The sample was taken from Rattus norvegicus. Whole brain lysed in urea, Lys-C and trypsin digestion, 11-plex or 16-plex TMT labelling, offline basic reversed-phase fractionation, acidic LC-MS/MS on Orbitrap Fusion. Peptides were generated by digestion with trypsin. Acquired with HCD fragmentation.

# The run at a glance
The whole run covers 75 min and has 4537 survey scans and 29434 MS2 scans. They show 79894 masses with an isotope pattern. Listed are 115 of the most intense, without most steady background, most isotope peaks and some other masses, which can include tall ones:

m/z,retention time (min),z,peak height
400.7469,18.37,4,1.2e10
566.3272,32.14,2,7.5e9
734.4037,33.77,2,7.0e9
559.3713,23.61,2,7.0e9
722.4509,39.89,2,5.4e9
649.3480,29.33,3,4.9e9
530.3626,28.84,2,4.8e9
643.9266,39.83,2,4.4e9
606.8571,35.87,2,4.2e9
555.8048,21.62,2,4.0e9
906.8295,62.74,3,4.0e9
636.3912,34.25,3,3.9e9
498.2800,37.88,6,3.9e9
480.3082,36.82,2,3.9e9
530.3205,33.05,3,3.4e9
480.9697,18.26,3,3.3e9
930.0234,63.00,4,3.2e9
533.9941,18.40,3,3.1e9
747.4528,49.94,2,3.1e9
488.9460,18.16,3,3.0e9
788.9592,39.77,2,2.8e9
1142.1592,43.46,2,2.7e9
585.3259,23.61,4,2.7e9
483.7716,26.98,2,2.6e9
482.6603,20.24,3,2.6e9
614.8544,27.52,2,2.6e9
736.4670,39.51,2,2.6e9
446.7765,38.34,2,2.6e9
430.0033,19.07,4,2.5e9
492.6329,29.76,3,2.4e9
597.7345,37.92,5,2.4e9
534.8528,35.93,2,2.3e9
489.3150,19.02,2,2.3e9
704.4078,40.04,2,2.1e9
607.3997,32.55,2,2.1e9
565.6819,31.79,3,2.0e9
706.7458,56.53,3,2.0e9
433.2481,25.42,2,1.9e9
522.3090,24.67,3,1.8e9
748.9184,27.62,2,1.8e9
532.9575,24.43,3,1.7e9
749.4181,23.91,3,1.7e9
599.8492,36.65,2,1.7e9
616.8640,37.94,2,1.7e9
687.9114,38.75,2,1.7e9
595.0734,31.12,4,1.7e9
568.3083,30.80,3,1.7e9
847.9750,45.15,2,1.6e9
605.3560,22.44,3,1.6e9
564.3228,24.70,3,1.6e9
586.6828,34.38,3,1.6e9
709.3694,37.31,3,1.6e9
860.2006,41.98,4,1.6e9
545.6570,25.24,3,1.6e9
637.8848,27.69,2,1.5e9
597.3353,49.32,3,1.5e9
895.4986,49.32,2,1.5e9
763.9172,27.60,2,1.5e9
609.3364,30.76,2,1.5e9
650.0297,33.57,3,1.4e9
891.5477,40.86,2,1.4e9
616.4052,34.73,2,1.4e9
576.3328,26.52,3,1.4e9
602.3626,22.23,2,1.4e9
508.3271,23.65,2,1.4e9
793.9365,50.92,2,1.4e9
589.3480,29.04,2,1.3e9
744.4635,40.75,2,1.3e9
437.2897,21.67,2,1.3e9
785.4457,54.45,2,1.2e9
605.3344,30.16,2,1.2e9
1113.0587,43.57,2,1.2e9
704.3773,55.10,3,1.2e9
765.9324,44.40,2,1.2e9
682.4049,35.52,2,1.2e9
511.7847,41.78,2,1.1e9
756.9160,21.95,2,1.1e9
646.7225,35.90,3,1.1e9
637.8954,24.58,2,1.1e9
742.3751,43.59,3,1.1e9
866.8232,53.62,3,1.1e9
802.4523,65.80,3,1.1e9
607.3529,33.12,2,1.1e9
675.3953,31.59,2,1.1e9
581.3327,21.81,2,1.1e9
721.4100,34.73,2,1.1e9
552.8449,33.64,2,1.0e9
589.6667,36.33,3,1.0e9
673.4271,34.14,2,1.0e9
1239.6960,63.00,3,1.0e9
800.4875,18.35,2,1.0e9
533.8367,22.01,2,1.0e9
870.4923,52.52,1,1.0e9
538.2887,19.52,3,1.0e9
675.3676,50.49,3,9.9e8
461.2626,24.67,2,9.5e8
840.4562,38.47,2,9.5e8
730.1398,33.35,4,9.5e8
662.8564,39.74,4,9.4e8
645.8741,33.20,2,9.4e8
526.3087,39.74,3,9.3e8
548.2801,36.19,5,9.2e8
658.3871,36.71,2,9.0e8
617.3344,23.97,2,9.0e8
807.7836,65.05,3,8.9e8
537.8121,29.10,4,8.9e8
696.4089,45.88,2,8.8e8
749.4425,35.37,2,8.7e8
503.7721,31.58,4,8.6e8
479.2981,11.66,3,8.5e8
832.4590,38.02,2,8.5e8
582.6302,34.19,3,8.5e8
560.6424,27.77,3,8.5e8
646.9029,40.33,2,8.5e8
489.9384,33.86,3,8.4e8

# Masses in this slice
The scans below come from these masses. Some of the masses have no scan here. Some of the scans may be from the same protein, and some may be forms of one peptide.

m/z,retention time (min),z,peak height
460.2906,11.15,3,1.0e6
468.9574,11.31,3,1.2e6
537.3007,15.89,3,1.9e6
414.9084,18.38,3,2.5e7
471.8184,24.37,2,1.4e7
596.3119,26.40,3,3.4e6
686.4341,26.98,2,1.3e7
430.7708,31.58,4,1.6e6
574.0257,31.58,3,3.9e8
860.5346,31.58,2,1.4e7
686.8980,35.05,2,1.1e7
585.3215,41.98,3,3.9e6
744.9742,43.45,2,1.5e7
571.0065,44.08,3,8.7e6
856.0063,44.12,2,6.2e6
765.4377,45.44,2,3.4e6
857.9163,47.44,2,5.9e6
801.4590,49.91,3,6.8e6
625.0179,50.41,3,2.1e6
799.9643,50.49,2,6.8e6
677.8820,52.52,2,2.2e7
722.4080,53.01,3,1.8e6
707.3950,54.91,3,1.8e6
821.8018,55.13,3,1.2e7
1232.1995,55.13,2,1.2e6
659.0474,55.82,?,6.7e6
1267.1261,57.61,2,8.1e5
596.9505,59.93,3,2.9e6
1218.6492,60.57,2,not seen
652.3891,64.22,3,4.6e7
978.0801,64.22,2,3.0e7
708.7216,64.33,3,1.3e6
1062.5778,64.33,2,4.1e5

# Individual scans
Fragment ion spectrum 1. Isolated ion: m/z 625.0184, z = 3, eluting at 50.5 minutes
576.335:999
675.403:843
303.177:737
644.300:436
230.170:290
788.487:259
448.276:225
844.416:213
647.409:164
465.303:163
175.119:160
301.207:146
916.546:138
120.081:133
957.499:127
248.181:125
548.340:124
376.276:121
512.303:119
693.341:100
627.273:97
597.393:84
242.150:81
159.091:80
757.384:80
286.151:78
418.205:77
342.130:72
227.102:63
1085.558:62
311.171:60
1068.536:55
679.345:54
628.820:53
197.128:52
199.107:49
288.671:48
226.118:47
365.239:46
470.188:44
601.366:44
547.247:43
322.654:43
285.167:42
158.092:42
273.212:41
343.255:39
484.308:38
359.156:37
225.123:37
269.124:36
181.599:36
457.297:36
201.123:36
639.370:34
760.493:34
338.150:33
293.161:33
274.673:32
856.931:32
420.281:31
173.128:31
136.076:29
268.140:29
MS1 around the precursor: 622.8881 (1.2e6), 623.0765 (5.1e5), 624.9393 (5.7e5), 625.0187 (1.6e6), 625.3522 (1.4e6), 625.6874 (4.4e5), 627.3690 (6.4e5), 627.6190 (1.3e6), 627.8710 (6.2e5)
Identified fragments: imm. F 120.081, y1-NH3 158.092, int(LS-CO) 173.128, y1 175.119, int(PE-CO) 199.107, int(LS) 201.123, int(PE) 227.102, cleaved tag 230.170, int(IQ) 242.150, a1 273.212, y2-H2O 285.167, y2-NH3 286.151, b1 301.207, y2 303.177, y5²⁺ 322.654, int(PED) 342.130, y3 418.205, a2 420.281, b2 448.276, int(PEDQ) 470.188, y4 547.247, a3 548.340, b3 576.335, y5-NH3 627.273, y5 644.300, a4 647.409, b4 675.403, y6 757.384, a5 760.493, b5 788.487, y7 844.416, b6 916.546, y8 957.499, y9-NH3 1068.536, y9 1085.558
Top candidate: [TMT6plex]-AFQVIQLSLPEDQR
Certainty: high
From: Follistatin-like 5 (Fstl5, A0A096MK67)

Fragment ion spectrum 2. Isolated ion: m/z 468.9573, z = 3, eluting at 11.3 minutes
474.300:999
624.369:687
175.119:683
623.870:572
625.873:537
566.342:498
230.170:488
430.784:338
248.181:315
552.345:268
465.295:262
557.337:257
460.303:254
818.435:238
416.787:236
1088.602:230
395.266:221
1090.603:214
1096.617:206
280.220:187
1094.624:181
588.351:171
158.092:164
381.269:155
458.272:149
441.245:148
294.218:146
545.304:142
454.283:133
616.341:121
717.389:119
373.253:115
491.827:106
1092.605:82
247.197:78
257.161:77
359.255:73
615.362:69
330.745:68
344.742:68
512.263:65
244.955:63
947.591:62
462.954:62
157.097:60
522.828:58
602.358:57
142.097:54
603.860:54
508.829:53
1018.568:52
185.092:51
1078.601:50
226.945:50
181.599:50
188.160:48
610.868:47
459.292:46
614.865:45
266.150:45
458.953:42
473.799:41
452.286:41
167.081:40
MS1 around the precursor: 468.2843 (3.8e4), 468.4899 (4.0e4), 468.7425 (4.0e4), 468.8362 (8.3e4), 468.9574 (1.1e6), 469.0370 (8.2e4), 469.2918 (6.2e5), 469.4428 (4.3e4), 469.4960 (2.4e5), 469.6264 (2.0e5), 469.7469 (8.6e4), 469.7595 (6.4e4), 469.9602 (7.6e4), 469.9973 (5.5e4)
Identified fragments: int(SP-CO) 157.097, y1-NH3 158.092, int(SP-H2O) 167.081, y1 175.119, int(SP) 185.092, cleaved tag 230.170, y2-NH3 257.161, b1²⁺ 294.218, b2²⁺ 344.742, b3²⁺ 395.266, b4²⁺ 430.784, y4-NH3 441.245, y4 458.272, parent-H2O³⁺ 462.954, b5-H2O²⁺ 465.295, b5²⁺ 474.300, b6²⁺ 522.828, y5 545.304, b7-H2O²⁺ 557.337, b7²⁺ 566.342, y6 616.341, y7 717.389, y8 818.435, b5 947.591
Top candidate: [TMT6plex]-K[TMT6plex]TTASPSVR
Certainty: high
From: RAB GTPase activating protein 1 (Rabgap1, D3ZX42)

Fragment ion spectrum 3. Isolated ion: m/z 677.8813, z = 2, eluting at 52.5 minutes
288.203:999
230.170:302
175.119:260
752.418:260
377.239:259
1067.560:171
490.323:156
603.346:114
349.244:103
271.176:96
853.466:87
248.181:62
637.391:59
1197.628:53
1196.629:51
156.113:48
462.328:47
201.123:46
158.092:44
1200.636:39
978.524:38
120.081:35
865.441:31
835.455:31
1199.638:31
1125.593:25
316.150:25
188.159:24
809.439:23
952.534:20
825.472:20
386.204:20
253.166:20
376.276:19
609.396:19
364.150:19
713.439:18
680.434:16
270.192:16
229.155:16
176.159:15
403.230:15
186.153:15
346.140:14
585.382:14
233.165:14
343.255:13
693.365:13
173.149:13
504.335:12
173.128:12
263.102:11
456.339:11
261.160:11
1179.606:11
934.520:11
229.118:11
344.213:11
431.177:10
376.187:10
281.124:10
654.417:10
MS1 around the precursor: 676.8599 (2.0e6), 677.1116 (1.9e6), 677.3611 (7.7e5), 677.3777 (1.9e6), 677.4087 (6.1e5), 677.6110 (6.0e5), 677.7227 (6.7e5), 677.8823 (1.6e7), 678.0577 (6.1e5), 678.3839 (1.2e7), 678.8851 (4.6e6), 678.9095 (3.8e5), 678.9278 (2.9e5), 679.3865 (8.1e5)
Identified fragments: imm. F 120.081, y1-NH3 158.092, int(TV-CO) 173.128, y1 175.119, int(TV) 201.123, int(DI) 229.118, cleaved tag 230.170, int(IF-CO) 233.165, int(IF) 261.160, int(FD) 263.102, y2-H2O 270.192, y2-NH3 271.176, y2 288.203, int(DTV) 316.150, int(FDT-H2O) 346.140, a1 349.244, int(FDT) 364.150, int(IFD) 376.187, b1 377.239, y3-NH3 386.204, y3 403.230, int(DTVD) 431.177, a2 462.328, b2 490.323, y5 603.346, a3 609.396, b3 637.391, b4 752.418, a5 825.472, b5-H2O 835.455, b5 853.466, y7 865.441, b6-H2O 934.520, b6 952.534, y8 978.524, b7 1067.560
Top candidate: [TMT6plex]-FIFDTVDIR
Certainty: high
From: Aldo-keto reductase family 1 member C15 (Akr1c15, D3ZF77)

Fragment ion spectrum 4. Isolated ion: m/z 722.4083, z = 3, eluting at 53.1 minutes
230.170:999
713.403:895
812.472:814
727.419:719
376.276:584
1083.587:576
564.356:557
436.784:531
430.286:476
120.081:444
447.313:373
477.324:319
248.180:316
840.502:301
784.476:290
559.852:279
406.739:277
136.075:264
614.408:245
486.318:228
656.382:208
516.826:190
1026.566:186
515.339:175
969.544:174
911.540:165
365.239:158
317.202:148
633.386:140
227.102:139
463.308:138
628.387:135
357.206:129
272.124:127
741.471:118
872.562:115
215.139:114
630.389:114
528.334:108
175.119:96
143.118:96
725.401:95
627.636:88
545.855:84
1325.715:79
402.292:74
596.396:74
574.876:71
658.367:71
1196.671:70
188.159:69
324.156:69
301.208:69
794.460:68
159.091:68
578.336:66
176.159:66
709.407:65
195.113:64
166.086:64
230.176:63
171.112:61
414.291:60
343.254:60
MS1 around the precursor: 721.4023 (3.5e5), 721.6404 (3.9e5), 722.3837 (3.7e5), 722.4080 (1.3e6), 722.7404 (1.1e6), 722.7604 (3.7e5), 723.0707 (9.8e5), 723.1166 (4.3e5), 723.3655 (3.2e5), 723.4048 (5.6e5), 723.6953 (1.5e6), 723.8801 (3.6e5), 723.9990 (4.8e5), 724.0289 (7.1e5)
Identified fragments: imm. Y 136.075, int(GI-CO) 143.118, int(GI) 171.112, int(PE) 227.102, cleaved tag 230.170, int(VDG) 272.124, b1 317.202, y1 376.276, a2 402.292, b2 430.286, y2 477.324, y3 564.356, a4 628.387, b4 656.382, y4-H2O 709.407, b5 713.403, y4 727.419, a6 784.476, b6-H2O 794.460, b6 812.472, y5 840.502, b7 911.540, y6 969.544, b8 1026.566, b9 1083.587, b10 1196.671, b11 1325.715
Top candidate: [TMT6plex]-SLPEGVVDGIEIYSTK[TMT6plex]
Certainty: high
From: Inter-alpha-trypsin inhibitor heavy chain H3 (Itih3, Q63416)

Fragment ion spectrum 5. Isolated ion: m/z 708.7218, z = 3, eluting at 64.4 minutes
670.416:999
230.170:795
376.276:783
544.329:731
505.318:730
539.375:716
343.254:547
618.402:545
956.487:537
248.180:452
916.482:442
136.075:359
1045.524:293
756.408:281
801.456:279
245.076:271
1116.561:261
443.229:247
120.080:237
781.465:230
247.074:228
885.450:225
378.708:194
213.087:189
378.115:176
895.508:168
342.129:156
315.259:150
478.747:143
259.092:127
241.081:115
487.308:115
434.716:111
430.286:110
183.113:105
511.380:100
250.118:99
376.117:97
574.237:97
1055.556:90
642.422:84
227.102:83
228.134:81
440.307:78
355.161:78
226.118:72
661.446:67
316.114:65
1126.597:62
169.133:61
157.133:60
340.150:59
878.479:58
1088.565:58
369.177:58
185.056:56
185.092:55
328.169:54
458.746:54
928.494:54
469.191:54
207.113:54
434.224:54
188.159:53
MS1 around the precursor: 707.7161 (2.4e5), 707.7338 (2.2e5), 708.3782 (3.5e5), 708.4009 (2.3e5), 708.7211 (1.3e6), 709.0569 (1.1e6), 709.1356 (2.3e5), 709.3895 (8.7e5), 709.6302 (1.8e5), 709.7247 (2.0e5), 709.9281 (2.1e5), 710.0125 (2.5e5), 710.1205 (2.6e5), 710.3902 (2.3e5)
Identified fragments: imm. Y 136.075, int(LN) 228.134, cleaved tag 230.170, int(DE) 245.076, int(MD) 247.074, a1 315.259, int(DEA) 316.114, int(PVM) 328.169, b1 343.254, int(MDE) 376.117, y1 376.276, int(MMD) 378.115, b2 440.307, y2-H2O 487.308, y2 505.318, a3 511.380, b3 539.375, int(PVMMD) 574.237, y3 618.402, a4 642.422, b4 670.416, y4 781.465, b5 801.456, y5-NH3 878.479, y5 895.508, b6 916.482, b7 1045.524, a8 1088.565, b8 1116.561
Top candidate: [TMT6plex]-LPVMMDEALNYLEK[TMT6plex]
Certainty: high
From: Dolichyl-phosphate beta-glucosyltransferase (Alg5, A6JVD5)

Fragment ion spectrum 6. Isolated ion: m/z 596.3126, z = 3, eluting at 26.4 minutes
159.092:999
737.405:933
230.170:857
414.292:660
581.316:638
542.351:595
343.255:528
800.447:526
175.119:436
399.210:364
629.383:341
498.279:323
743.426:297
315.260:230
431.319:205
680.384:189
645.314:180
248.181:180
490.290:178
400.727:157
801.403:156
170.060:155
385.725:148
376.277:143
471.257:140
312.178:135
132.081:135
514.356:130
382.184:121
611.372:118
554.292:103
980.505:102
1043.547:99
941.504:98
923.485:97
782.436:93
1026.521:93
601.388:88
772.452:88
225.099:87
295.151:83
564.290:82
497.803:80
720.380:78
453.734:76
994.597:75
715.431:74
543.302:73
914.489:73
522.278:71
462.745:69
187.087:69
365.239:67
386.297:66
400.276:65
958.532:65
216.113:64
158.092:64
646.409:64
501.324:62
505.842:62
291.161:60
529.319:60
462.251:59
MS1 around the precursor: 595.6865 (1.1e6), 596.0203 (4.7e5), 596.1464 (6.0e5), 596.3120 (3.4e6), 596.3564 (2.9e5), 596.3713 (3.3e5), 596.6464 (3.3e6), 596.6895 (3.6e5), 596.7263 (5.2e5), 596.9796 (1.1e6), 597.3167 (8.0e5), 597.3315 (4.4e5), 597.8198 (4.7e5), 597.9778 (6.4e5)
Identified fragments: y1-NH3 158.092, imm. W 159.092, y1 175.119, int(SH) 225.099, cleaved tag 230.170, y2-NH3 295.151, y2 312.178, a1 315.260, b1 343.255, y3-NH3 382.184, a2 386.297, y3 399.210, b2 414.292, y4 498.279, a3 514.356, b3 542.351, y5-CH4SO 581.316, a4 601.388, b4-H2O 611.372, b4 629.383, y5 645.314, y6-CH4SO 680.384, a5 715.431, y7-CH4SO 737.405, b5 743.426, a6 772.452, b6-H2O 782.436, b6 800.447, y7 801.403, y8-CH4SO 923.485, y9-CH4SO 980.505, b8-NH3 1026.521, b8 1043.547
Top candidate: [TMT6plex]-LAQSNGWGVM[Oxidation]VSHR
Certainty: high
From: Alpha-enolase (Eno1, P04764) (or a close relative)

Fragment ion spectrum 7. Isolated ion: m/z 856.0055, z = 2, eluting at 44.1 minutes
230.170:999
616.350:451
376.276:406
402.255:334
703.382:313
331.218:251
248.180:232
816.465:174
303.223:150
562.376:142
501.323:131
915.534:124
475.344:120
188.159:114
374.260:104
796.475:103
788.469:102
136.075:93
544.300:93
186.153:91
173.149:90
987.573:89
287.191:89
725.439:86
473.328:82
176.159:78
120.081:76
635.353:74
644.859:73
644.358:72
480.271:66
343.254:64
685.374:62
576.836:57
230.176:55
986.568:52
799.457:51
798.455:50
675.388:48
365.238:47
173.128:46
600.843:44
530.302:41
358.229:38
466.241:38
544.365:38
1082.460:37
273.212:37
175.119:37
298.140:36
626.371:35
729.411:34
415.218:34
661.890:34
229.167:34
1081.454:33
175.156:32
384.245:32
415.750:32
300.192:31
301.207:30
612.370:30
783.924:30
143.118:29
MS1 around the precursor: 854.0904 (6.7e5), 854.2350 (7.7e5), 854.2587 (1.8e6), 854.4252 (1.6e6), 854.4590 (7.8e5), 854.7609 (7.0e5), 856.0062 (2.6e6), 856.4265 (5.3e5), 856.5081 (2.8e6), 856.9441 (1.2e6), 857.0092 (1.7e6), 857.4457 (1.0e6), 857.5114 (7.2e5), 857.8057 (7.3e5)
Identified fragments: imm. Y 136.075, cleaved tag 230.170, int(SLV) 300.192, a1 303.223, b1 331.218, a2 374.260, y1 376.276, b2-H2O 384.245, b2 402.255, int(VDSL) 415.218, a3 473.328, y2 475.344, b3 501.323, y3-H2O 544.365, y3 562.376, b4 616.350, a5 675.388, b5-H2O 685.374, b5 703.382, y4 725.439, a6 788.469, y5 796.475, b6-H2O 798.455, b6-H2O iso1 799.457, b6 816.465, b7 915.534, b8 986.568
Top candidate: [TMT6plex]-TAVDSLVAYSVK[TMT6plex]
Certainty: high
From: Cytoskeleton-associated protein 4 (Ckap4, D3ZH41)

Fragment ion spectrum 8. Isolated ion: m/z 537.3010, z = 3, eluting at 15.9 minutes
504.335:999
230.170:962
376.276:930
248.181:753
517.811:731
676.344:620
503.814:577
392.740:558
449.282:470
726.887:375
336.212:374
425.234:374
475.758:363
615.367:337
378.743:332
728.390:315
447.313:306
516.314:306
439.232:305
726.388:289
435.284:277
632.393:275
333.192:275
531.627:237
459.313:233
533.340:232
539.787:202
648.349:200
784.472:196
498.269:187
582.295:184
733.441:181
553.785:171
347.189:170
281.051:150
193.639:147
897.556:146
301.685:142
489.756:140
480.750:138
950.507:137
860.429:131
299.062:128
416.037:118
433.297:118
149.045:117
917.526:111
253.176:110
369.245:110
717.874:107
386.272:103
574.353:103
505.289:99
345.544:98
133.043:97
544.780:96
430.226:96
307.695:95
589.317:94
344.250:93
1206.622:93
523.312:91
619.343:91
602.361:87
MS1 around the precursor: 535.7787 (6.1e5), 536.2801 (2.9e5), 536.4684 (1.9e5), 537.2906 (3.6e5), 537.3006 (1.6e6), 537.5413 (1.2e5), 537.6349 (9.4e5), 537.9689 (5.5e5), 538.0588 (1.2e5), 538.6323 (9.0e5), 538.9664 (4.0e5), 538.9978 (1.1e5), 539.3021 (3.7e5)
Identified fragments: imm. C(cam) 133.043, b1²⁺ 193.639, cleaved tag 230.170, b3²⁺ 347.189, y1 376.276, b1 386.272, b5-H2O²⁺ 430.226, b5²⁺ 439.232, y2 447.313, b6-H2O²⁺ 480.750, b6²⁺ 489.756, y3 504.335, b2-NH3 516.314, parent-NH3³⁺ 531.627, b2 533.340, b7-H2O²⁺ 544.780, b7²⁺ 553.785, b8²⁺ 582.295, y4-NH3 615.367, y4 632.393, b3-NH3 676.344, y5 733.441, b5-NH3 860.429, y7 917.526, y9-H2O 1206.622
Top candidate: [TMT6plex]-RFC[Carbamidomethyl]PSTQGAK[TMT6plex]
Certainty: high
From: F-box only protein 30 (Fbxo30, Q5XI67)

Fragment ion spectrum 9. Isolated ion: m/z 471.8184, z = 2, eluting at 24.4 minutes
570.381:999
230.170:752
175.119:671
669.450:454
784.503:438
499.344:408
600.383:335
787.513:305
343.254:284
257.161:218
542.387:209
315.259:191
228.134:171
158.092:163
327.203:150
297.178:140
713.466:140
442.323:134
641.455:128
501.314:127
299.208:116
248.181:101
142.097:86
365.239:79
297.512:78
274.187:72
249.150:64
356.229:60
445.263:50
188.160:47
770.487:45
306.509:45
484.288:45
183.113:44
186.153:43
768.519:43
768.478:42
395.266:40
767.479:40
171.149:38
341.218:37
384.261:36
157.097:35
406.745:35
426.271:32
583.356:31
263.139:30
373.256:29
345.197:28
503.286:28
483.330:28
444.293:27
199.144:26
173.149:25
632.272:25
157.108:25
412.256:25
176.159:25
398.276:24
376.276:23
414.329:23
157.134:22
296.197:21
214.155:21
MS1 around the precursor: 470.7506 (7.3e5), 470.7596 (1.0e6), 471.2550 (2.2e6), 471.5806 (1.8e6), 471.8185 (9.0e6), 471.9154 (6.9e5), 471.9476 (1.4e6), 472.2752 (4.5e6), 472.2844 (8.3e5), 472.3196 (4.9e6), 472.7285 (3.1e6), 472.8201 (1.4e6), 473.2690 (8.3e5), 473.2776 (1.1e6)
Identified fragments: y1-H2O 157.108, y1-NH3 158.092, y1 175.119, int(GGL) 228.134, cleaved tag 230.170, y2-NH3 257.161, y2 274.187, a1 315.259, int(VGGL) 327.203, b1 343.254, a2 414.329, b2 442.323, y4 444.293, y5-NH3 484.288, b3 499.344, y5 501.314, y6-NH3 583.356, y6 600.383, a5 641.455, b5 669.450, b6 768.519
Top candidate: [TMT6plex]-LVGGLVR
Certainty: low
Alternative assignments: [TMT6plex]-VLGGLVR (very low)
These differ by one swap of neighbours.

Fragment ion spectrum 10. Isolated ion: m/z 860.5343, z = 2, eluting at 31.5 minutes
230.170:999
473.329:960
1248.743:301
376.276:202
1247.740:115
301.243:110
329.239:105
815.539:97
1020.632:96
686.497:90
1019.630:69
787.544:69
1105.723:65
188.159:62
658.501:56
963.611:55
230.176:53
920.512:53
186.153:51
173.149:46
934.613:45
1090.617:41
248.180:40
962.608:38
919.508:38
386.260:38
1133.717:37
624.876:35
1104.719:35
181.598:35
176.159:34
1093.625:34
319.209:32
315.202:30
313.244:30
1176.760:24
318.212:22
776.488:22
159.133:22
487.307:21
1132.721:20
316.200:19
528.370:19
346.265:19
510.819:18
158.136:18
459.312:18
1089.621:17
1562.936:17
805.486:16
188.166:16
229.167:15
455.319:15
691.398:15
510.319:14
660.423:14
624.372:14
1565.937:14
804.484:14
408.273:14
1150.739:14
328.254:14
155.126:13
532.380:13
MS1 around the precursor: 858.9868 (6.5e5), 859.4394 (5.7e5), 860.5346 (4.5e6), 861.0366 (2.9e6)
Identified fragments: cleaved tag 230.170, a1 301.243, b1 329.239, y1 376.276, y2-H2O 455.319, int(K[TMT6plex]E-CO) 459.312, y2 473.329, int(K[TMT6plex]E) 487.307, b5²⁺ 510.319, b5²⁺ iso1 510.819, b7²⁺ 624.372, a2 658.501, b2 686.497, int(K[TMT6plex]EFG) 691.398, a3 787.544, b3 815.539, a4 934.613, b4 962.608, b5 1019.630, a6 1104.719, b6 1132.721, b7 1247.740
Top candidate: [TMT6plex]-VK[TMT6plex]EFGIDPK[TMT6plex]
Certainty: high
From: Glucose-6-phosphate isomerase (Gpi, Q6P6V0)

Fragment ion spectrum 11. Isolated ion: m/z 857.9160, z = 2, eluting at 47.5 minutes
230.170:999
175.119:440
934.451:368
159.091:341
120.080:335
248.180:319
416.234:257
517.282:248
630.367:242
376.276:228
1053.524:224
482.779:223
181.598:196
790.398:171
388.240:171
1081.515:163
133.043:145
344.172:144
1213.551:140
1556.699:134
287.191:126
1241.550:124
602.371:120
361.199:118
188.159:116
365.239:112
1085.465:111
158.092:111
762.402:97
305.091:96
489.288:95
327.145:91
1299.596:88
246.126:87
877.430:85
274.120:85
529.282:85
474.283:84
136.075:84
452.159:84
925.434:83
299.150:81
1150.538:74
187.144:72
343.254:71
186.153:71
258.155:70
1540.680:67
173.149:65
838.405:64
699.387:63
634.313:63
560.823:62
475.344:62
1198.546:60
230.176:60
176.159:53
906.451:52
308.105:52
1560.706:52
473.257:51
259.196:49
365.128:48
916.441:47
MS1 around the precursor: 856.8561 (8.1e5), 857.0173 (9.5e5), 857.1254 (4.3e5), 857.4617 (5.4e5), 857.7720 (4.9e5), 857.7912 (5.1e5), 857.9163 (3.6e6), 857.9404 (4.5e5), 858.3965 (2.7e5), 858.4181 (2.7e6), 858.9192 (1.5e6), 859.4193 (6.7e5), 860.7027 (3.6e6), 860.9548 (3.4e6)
Identified fragments: imm. F 120.080, imm. C(cam) 133.043, y1-NH3 158.092, imm. W 159.091, y1 175.119, cleaved tag 230.170, int(LC[Carbamidomethyl]-CO) 246.126, a1 259.196, int(LC[Carbamidomethyl]) 274.120, b1 287.191, int(C[Carbamidomethyl]SG) 305.091, int(FC[Carbamidomethyl]) 308.105, y2-NH3 344.172, y2 361.199, int(GFC[Carbamidomethyl]) 365.128, a2 388.240, b2 416.234, int(C[Carbamidomethyl]SGF) 452.159, y3 474.283, a3 489.288, b3 517.282, a4 602.371, b4 630.367, y4 634.313, a5 762.402, b5 790.398, y6 838.405, b6 877.430, a7 906.451, b7-H2O 916.441, y7 925.434, b7 934.451, a8 1053.524, b8 1081.515, y8 1085.465, y9 1198.546, a9 1213.551, b9 1241.550, y10 1299.596
Top candidate: [TMT6plex]-GETLC[Carbamidomethyl]SGFC[Carbamidomethyl]LWR
Certainty: high
From: Acyl-coenzyme A thioesterase 11 (Acot11, F1LX28)

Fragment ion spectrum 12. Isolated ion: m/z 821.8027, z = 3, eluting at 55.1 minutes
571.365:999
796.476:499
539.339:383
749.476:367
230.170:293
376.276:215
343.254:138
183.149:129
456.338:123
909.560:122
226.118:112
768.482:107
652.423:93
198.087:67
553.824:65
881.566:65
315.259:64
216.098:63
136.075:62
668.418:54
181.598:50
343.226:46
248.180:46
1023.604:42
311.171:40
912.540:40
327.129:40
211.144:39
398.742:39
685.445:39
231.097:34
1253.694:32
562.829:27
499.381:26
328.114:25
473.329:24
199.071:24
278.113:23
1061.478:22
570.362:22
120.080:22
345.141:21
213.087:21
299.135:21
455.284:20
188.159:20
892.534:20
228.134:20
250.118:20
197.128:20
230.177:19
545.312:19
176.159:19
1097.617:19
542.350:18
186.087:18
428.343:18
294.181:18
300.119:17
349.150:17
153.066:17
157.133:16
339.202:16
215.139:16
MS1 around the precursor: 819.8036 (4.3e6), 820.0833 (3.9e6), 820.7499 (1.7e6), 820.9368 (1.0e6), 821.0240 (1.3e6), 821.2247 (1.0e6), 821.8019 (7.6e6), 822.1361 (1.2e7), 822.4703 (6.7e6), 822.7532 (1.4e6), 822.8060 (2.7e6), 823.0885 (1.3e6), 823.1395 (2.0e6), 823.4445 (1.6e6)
Identified fragments: imm. Y 136.075, int(PI-CO) 183.149, int(AN) 186.087, int(NT-H2O) 198.087, int(PI) 211.144, int(DP) 213.087, int(NT) 216.098, int(PQ) 226.118, int(IN) 228.134, cleaved tag 230.170, int(TE) 231.097, int(NY-CO) 250.118, int(NY) 278.113, a1 315.259, int(NTE-H2O) 327.129, int(PQI) 339.202, b1 343.254, int(NTE) 345.141, int(ANY) 349.150, y1 376.276, a2 428.343, b2 456.338, y2 539.339, b3 571.365, y3 652.423, b4 668.418, y4 749.476, a5 768.482, b5 796.476, a6 881.566, b6-NH3 892.534, b6 909.560, y5 912.540, b7 1023.604, y7 1097.617, b9 1253.694
Top candidate: [TMT6plex]-LLDPQINTEIANYPIYK[TMT6plex]
Certainty: high
From: RAB GTPase activating protein 1 (Rabgap1, D3ZX42)

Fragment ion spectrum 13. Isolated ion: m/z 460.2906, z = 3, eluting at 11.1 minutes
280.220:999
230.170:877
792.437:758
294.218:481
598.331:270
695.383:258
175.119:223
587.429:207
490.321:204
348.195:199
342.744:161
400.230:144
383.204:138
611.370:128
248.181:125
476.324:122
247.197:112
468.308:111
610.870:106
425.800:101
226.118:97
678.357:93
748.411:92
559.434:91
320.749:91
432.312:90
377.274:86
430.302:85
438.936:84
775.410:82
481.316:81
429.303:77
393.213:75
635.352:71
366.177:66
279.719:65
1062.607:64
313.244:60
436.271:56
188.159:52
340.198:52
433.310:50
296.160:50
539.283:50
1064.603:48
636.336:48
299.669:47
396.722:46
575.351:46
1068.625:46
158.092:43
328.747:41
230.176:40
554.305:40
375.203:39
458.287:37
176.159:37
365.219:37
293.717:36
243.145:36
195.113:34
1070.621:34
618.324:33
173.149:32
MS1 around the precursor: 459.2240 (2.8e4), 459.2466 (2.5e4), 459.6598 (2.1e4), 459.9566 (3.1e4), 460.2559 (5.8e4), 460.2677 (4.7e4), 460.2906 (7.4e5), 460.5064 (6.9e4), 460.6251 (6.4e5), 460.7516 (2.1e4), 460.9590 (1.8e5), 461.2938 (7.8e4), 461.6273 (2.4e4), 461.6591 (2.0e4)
Identified fragments: y1-NH3 158.092, y1 175.119, int(PP) 195.113, int(PQ) 226.118, cleaved tag 230.170, b1²⁺ 294.218, int(PPT) 296.160, y5²⁺ 299.669, b2²⁺ 342.744, y6²⁺ 348.195, y3-NH3 383.204, int(PPPT) 393.213, y7²⁺ 396.722, y3 400.230, b5-H2O²⁺ 481.316, b5²⁺ 490.321, a1 559.434, b1 587.429, y5 598.331, int(PPPTPQ) 618.324, y6-NH3 678.357, y6 695.383, y7-NH3 775.410, y7 792.437
Top candidate: [TMT6plex]-K[TMT6plex]PPPTPQR
Certainty: high
From: Ras association (RalGDS/AF-6) and pleckstrin homology domains 1 (Raph1, A0A8I6A272)

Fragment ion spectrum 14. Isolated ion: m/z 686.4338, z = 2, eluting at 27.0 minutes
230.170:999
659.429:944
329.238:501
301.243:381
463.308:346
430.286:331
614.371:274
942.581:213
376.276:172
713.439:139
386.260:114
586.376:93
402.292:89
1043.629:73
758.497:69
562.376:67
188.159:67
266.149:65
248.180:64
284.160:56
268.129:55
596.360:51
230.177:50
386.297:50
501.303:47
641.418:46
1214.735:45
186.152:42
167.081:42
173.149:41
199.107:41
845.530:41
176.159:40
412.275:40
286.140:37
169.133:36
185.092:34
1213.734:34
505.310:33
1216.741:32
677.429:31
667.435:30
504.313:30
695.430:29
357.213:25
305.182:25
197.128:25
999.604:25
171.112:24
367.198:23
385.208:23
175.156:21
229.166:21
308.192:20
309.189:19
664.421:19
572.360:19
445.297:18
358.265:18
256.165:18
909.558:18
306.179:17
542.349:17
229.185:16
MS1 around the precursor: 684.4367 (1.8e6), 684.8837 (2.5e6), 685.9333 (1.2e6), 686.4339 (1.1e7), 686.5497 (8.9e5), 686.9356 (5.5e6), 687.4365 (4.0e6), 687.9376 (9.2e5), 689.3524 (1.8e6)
Identified fragments: int(PS-H2O) 167.081, int(VP-CO) 169.133, int(TP-CO) 171.112, int(PS) 185.092, int(VP) 197.128, int(TP) 199.107, cleaved tag 230.170, int(PSV-H2O) 266.149, int(TPS-H2O) 268.129, int(PSV) 284.160, int(TPS) 286.140, a1 301.243, b1 329.238, y1-H2O 358.265, y1 376.276, int(TPSV) 385.208, a2 402.292, b2-H2O 412.275, b2 430.286, y2-H2O 445.297, y2 463.308, y3 562.376, a4 586.376, b4-H2O 596.360, b4 614.371, y4-H2O 641.418, y4 659.429, parent-H2O²⁺ 677.429, b5-H2O 695.430, b5 713.439, y5 758.497, y6 845.530, b7 909.558, y7 942.581, y8 1043.629
Top candidate: [TMT6plex]-VTPSVPVSK[TMT6plex]
Certainty: high
From: Lipopolysaccharide-responsive and beige-like anchor protein (Lrba, A0A0G2JYR4)

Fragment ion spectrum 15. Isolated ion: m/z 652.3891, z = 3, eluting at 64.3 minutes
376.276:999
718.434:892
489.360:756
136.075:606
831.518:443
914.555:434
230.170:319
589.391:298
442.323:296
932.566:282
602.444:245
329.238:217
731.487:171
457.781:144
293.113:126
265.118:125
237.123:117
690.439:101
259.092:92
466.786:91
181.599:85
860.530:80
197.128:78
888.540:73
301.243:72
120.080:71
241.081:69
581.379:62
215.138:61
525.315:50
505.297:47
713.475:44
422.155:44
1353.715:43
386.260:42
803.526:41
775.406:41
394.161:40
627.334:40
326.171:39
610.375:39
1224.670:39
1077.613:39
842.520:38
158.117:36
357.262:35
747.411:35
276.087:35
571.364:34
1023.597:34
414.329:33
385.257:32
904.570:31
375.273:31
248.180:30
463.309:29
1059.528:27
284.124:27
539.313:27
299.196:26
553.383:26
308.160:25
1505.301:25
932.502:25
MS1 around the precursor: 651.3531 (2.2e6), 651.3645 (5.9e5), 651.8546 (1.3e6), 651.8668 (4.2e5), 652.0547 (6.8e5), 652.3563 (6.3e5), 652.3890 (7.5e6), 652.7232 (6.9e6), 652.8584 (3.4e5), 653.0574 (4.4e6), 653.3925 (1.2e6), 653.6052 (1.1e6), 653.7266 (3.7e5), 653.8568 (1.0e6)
Identified fragments: imm. F 120.080, imm. Y 136.075, int(LT-H2O) 197.128, int(LT) 215.138, cleaved tag 230.170, int(TY-CO) 237.123, int(EE-H2O) 241.081, int(EE) 259.092, int(TY) 265.118, int(YE) 293.113, a1 301.243, b1 329.238, y1 376.276, int(TYE) 394.161, a2 414.329, int(YEE) 422.155, b2 442.323, y2 489.360, b3 589.391, y3 602.444, a4 690.439, y4-H2O 713.475, b4 718.434, y4 731.487, a5 803.526, b5 831.518, y5-H2O 842.520, y5 860.530, a6 904.570, b6-H2O 914.555, b6 932.566, y6 1023.597, b7-H2O 1077.613, b8 1224.670, b9 1353.715
Top candidate: [TMT6plex]-VIFELTYEELLK[TMT6plex]
Certainty: high
From: Inter-alpha-trypsin inhibitor heavy chain H3 (Itih3, Q63416)

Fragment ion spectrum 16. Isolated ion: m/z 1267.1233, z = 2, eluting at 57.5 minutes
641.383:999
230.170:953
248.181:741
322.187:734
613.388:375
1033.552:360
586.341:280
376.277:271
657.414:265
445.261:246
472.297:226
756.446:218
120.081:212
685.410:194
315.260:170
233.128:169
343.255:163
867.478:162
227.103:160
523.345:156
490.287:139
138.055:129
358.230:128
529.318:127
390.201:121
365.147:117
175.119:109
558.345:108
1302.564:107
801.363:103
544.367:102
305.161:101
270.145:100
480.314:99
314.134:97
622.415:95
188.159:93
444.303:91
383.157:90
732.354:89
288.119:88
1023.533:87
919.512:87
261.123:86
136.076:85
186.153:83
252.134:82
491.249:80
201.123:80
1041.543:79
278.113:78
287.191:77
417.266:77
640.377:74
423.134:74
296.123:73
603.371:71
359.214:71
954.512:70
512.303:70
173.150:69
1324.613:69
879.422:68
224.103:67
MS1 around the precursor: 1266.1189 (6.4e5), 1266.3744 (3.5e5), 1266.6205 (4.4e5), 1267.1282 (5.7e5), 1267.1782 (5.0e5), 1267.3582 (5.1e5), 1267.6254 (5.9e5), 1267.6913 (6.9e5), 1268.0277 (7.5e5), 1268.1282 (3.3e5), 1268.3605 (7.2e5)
Identified fragments: imm. F 120.081, imm. Y 136.076, y1 175.119, cleaved tag 230.170, int(PAT-H2O) 252.134, int(PAT) 270.145, y2-NH3 305.161, a1 315.260, y2 322.187, b1 343.255, int(C[Carbamidomethyl]FD) 423.134, a2 444.303, b2 472.297, b3 529.318, a4 558.345, b4 586.341, a5 657.414, b5 685.410, b6 756.446, b7 919.512, b8 1033.552, y11 1302.564
Top candidate: [TMT6plex]-LEGGVAYNVVPATMSAC[Carbamidomethyl]FDFR
Certainty: high
From: Aminoacylase-1A (Acy1a, Q6AYS7) (or a close relative)

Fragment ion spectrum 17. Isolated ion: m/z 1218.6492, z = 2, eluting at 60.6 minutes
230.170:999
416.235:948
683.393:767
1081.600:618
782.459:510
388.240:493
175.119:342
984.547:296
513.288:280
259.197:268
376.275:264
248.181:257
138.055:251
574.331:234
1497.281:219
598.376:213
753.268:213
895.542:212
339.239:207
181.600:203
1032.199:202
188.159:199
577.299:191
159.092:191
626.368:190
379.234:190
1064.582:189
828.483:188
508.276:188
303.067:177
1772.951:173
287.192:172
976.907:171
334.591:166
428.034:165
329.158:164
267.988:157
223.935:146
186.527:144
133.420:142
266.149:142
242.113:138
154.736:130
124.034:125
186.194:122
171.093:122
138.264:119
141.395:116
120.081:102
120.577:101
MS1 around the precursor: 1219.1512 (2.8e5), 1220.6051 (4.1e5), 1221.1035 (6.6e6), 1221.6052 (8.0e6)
Identified fragments: imm. W 159.092, y1 175.119, cleaved tag 230.170, a1 259.197, int(PPA) 266.149, b1 287.192, int(PPAL) 379.234, a2 388.240, b2 416.235, int(PPALE) 508.276, b3 513.288, y5 574.331, a4 598.376, b4 626.368, b5 683.393, b6 782.459, b7 895.542, y9 984.547, y10-NH3 1064.582, y10 1081.600
Top candidate: [TMT6plex]-GEPLGVIC[Carbamidomethyl]NWPPALESALQR
Certainty: high
From: Disco-interacting protein 2 homolog B (Dip2b, A0ABK0M0J6)

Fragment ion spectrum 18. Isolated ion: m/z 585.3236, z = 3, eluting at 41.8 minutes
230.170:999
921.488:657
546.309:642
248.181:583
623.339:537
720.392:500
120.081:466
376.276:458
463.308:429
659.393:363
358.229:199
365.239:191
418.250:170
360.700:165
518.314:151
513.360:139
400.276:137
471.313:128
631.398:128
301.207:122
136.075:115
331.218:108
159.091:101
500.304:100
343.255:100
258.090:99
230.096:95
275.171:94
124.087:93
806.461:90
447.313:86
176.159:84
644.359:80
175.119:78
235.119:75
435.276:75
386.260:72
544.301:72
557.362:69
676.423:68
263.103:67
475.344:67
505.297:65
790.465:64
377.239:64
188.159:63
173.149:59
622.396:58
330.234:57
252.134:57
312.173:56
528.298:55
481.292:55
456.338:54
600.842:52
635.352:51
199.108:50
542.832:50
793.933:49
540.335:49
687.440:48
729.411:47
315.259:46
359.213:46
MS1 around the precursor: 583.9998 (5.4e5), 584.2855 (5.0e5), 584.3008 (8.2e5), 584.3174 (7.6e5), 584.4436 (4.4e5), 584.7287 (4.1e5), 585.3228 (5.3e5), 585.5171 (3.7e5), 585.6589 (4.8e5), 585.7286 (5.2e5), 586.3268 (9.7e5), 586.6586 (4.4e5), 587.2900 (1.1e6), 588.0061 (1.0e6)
Identified fragments: imm. F 120.081, int(PC[Carbamidomethyl]-CO) 230.096, cleaved tag 230.170, int(PC[Carbamidomethyl]) 258.090, int(FD) 263.103, y3²⁺ 312.173, b1 331.218, y4²⁺ 360.700, y1 376.276, b2 418.250, y2 463.308, a3 518.314, b3-H2O 528.298, b3 546.309, y3 623.339, a4 631.398, b4 659.393, y4 720.392, b5 806.461, b6 921.488
Top candidate: [TMT6plex]-TSQLFDLPC[Carbamidomethyl]SK[TMT6plex]
Certainty: high
From: Ataxin-1 (Atxn1, Q63540)

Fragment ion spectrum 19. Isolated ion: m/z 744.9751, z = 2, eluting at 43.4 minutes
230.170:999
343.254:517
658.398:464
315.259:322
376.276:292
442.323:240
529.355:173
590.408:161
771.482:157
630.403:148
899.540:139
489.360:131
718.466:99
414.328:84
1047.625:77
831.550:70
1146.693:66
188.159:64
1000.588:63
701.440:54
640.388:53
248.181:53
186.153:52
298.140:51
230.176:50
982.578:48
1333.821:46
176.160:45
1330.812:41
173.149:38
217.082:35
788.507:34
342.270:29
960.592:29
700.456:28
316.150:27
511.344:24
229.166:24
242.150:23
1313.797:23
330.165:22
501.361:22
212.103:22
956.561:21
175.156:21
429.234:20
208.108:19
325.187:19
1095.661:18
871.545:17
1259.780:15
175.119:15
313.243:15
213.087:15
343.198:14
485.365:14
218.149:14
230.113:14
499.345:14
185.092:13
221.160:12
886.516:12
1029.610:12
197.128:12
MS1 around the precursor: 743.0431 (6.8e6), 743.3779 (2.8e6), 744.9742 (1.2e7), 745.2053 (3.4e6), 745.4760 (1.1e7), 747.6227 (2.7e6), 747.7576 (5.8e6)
Identified fragments: int(QT-H2O) 212.103, int(SE) 217.082, int(QT) 230.113, cleaved tag 230.170, int(IQ) 242.150, int(VSE-H2O) 298.140, a1 315.259, int(VSE) 316.150, int(IQT-H2O) 325.187, int(SEI) 330.165, int(IQT) 343.198, b1 343.254, y1 376.276, a2 414.328, int(VSEI) 429.234, b2 442.323, y2 489.360, a3 501.361, b3-H2O 511.344, b3 529.355, y3 590.408, a4 630.403, b4-H2O 640.388, b4 658.398, y4-H2O 700.456, y4-NH3 701.440, y4 718.466, b5 771.482, y5 831.550, a6 871.545, b6 899.540, y6 960.592, b7-H2O 982.578, b7 1000.588, y7-H2O 1029.610, y7 1047.625, b8-H2O 1095.661, y8 1146.693
Top candidate: [TMT6plex]-LVSEIQTLK[TMT6plex]
Certainty: high
From: Tax1-binding protein 1 homolog (Tax1bp1, Q66HA4)

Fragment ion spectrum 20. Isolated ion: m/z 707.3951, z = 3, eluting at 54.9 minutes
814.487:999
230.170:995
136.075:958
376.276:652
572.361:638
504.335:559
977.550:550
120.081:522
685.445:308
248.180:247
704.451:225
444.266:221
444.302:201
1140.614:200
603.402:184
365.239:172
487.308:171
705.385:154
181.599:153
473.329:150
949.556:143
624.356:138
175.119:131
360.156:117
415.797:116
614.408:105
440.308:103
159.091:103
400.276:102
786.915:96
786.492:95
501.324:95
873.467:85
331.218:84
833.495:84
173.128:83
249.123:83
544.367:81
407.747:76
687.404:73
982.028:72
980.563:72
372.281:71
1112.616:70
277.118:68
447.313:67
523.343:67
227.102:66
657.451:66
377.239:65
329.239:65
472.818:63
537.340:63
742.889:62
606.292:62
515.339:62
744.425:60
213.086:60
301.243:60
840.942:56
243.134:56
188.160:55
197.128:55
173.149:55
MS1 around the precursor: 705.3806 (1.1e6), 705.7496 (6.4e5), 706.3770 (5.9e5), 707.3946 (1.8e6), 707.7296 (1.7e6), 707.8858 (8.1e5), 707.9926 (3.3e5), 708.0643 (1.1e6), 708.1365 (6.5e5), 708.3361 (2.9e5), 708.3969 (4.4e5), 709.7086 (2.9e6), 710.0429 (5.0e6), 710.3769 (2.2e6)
Identified fragments: imm. F 120.081, imm. Y 136.075, cleaved tag 230.170, int(IE) 243.134, int(FE-CO) 249.123, int(FE) 277.118, b1 331.218, y1 376.276, b2 444.302, y2-NH3 487.308, y2 504.335, a3 544.367, b3 572.361, y3 603.402, a4 657.451, b4 685.445, y4 704.451, a5 786.492, b5 814.487, y5 833.495, a6 949.556, b6 977.550, y6 980.563, a7 1112.616, b7 1140.614
Top candidate: [TMT6plex]-TLQIEYYFETVQK[TMT6plex]
Certainty: high
From: Copine-1 (Cpne1, D4A1R8)

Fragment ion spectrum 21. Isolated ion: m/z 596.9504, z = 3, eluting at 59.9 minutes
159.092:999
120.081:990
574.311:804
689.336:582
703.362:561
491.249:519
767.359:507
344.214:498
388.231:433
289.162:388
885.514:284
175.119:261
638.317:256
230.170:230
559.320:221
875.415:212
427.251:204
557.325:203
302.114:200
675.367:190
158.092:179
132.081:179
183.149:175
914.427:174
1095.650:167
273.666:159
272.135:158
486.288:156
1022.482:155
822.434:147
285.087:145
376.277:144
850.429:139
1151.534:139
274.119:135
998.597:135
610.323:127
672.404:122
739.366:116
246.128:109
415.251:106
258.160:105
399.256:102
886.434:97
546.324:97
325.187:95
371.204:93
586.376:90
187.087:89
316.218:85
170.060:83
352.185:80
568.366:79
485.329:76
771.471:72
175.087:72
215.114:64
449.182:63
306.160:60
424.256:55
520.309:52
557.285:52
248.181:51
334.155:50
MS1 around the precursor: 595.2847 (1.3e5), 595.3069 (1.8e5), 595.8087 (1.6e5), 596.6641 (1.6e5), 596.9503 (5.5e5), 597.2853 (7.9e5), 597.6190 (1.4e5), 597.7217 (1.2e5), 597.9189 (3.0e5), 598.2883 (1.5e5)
Identified fragments: imm. F 120.081, y1-NH3 158.092, imm. W 159.092, y1 175.119, y2-NH3 215.114, cleaved tag 230.170, y3-NH3 272.135, int(WD-CO) 274.119, y3 289.162, int(WD) 302.114, int(FW-CO) 306.160, a1 316.218, int(FW) 334.155, b1 344.214, y4-NH3 371.204, y4 388.231, b2-CH4SO 427.251, int(FWD) 449.182, b2 491.249, y5-NH3 557.285, y5 574.311, a3 610.323, b3 638.317, y6 689.336, b4-CH4SO 703.362, a4 739.366, b4 767.359, b5-CH4SO 850.429, y7 875.415, a5 886.434, b5 914.427, y8 1022.482, y9 1151.534
Top candidate: [TMT6plex]-NM[Oxidation]FEFWDWVGGR
Certainty: high
From: Glucose-6-phosphate isomerase (Gpi, Q6P6V0)

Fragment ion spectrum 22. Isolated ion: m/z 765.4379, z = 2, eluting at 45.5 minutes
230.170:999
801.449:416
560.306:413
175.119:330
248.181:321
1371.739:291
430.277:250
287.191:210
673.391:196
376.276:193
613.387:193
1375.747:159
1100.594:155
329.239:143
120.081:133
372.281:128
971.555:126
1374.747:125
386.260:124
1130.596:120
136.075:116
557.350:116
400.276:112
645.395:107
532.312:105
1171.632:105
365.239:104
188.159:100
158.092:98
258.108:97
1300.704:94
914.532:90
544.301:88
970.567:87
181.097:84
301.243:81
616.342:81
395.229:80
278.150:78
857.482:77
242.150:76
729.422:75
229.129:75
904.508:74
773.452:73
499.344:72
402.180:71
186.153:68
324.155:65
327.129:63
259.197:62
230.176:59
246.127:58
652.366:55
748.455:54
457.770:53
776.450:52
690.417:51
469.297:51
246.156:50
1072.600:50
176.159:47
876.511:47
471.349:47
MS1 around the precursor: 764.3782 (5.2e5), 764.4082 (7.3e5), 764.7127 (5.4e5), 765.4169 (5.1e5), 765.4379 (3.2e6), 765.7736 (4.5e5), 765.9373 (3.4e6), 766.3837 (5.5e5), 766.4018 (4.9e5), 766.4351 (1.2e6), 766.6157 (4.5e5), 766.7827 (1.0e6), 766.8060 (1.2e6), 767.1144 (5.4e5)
Identified fragments: y1-NH3 158.092, y1 175.119, y2-NH3 229.129, cleaved tag 230.170, int(LQ) 242.150, y2 246.156, int(GEA) 258.108, a1 259.197, b1 287.191, a2 372.281, b2 400.276, int(C[Carbamidomethyl]LQ) 402.180, y4 430.277, a3 532.312, b3 560.306, y6 616.342, a4 645.395, b4 673.391, y7 729.422, a5 773.452, b5 801.449, y8 857.482, b6 914.532, y9 970.567, b7 971.555, a8 1072.600, b8 1100.594, y10 1130.596, b9 1171.632
Top candidate: [TMT6plex]-GLC[Carbamidomethyl]LQLGEALAR
Certainty: high
From: LON peptidase N-terminal domain and ring finger 2 (Lonrf2, D3ZX48)

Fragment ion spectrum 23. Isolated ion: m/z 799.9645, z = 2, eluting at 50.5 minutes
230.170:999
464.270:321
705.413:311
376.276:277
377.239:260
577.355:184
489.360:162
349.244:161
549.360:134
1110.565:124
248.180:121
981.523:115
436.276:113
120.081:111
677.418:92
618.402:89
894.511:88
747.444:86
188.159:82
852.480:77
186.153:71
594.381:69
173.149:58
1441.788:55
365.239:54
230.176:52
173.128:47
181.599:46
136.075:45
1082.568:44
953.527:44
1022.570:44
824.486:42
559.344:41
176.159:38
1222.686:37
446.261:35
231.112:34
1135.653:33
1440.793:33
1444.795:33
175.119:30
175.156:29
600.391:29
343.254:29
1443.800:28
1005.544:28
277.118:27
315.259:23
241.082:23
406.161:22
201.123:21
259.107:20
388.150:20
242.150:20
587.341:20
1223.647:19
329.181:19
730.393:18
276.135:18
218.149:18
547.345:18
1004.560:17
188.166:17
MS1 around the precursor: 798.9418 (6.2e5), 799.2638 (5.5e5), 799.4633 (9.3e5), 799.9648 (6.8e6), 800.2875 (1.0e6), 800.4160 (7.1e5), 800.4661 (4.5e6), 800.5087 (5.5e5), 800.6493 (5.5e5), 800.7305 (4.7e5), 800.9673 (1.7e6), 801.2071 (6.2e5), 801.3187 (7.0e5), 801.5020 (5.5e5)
Identified fragments: imm. F 120.081, int(SL-CO) 173.128, int(SL) 201.123, cleaved tag 230.170, int(LQ) 242.150, int(FE-H2O) 259.107, int(QF) 276.135, int(FE) 277.118, int(SLQ) 329.181, a1 349.244, y1 376.276, b1 377.239, int(FEE-H2O) 388.150, int(FEE) 406.161, a2 436.276, b2-H2O 446.261, b2 464.270, y2 489.360, a3 549.360, b3-H2O 559.344, b3 577.355, y3-H2O 600.391, y3 618.402, a4 677.418, b4 705.413, y4 747.444, a5 824.486, b5 852.480, y5 894.511, a6 953.527, b6 981.523, y6-H2O 1004.560, y6-NH3 1005.544, y6 1022.570, a7 1082.568, b7 1110.565, y7 1135.653, y8 1222.686, b8 1223.647
Top candidate: [TMT6plex]-FSLQFEELK[TMT6plex]
Certainty: high
From: Receptor-type tyrosine-protein phosphatase O (Ptpro, A0A8I6AS38)

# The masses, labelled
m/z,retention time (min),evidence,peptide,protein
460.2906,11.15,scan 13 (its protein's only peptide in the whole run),[TMT6plex]-K[TMT6plex]PPPTPQR,Raph1 (rests on one peptide)
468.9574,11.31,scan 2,[TMT6plex]-K[TMT6plex]TTASPSVR,Rabgap1
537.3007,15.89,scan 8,[TMT6plex]-RFC[Carbamidomethyl]PSTQGAK[TMT6plex],Fbxo30
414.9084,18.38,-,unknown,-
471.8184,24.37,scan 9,[TMT6plex]-LVGGLVR (uncertain),-
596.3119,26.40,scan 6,[TMT6plex]-LAQSNGWGVM[Oxidation]VSHR,Eno1 (or a close relative)
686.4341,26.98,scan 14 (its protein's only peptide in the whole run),[TMT6plex]-VTPSVPVSK[TMT6plex],Lrba (rests on one peptide)
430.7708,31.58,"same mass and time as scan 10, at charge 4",[TMT6plex]-VK[TMT6plex]EFGIDPK[TMT6plex],Gpi
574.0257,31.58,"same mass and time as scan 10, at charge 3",[TMT6plex]-VK[TMT6plex]EFGIDPK[TMT6plex],Gpi
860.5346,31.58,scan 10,[TMT6plex]-VK[TMT6plex]EFGIDPK[TMT6plex],Gpi
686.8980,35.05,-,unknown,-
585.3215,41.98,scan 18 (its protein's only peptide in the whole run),[TMT6plex]-TSQLFDLPC[Carbamidomethyl]SK[TMT6plex],Atxn1 (rests on one peptide)
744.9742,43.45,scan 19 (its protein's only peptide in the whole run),[TMT6plex]-LVSEIQTLK[TMT6plex],Tax1bp1 (rests on one peptide)
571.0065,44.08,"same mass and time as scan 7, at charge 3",[TMT6plex]-TAVDSLVAYSVK[TMT6plex],Ckap4
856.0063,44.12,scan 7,[TMT6plex]-TAVDSLVAYSVK[TMT6plex],Ckap4
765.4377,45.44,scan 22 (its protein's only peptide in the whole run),[TMT6plex]-GLC[Carbamidomethyl]LQLGEALAR,Lonrf2 (rests on one peptide)
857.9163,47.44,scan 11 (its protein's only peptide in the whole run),[TMT6plex]-GETLC[Carbamidomethyl]SGFC[Carbamidomethyl]LWR,Acot11 (rests on one peptide)
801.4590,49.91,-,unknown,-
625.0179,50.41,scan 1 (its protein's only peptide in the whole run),[TMT6plex]-AFQVIQLSLPEDQR,Fstl5 (rests on one peptide)
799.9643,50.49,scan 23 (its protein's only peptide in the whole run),[TMT6plex]-FSLQFEELK[TMT6plex],Ptpro (rests on one peptide)
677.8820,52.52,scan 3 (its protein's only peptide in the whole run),[TMT6plex]-FIFDTVDIR,Akr1c15 (rests on one peptide)
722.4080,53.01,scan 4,[TMT6plex]-SLPEGVVDGIEIYSTK[TMT6plex],Itih3
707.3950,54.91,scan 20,[TMT6plex]-TLQIEYYFETVQK[TMT6plex],Cpne1
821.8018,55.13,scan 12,[TMT6plex]-LLDPQINTEIANYPIYK[TMT6plex],Rabgap1
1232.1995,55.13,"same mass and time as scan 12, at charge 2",[TMT6plex]-LLDPQINTEIANYPIYK[TMT6plex],Rabgap1
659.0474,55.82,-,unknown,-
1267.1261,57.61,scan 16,[TMT6plex]-LEGGVAYNVVPATMSAC[Carbamidomethyl]FDFR,Acy1a (or a close relative)
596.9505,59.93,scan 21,[TMT6plex]-NM[Oxidation]FEFWDWVGGR,Gpi
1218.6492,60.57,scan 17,[TMT6plex]-GEPLGVIC[Carbamidomethyl]NWPPALESALQR,Dip2b
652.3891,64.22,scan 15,[TMT6plex]-VIFELTYEELLK[TMT6plex],Itih3
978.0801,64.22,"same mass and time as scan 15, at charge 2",[TMT6plex]-VIFELTYEELLK[TMT6plex],Itih3
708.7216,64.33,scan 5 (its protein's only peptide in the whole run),[TMT6plex]-LPVMMDEALNYLEK[TMT6plex],Alg5 (rests on one peptide)
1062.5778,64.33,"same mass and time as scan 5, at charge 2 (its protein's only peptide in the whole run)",[TMT6plex]-LPVMMDEALNYLEK[TMT6plex],Alg5 (rests on one peptide)

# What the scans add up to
- Scans 2 and 12: 2 peptides of RAB GTPase activating protein 1 (Rabgap1, D3ZX42). These scans cover residues 194-210 and 483-491 of its 1065 residues.
- Scans 4 and 15: 2 peptides of Inter-alpha-trypsin inhibitor heavy chain H3 (Itih3, Q63416). These scans cover residues 34-49 and 150-161 of its 887 residues.
- Scans 10 and 21: 2 peptides of Glucose-6-phosphate isomerase (Gpi, Q6P6V0). These scans cover residues 253-273 of its 558 residues.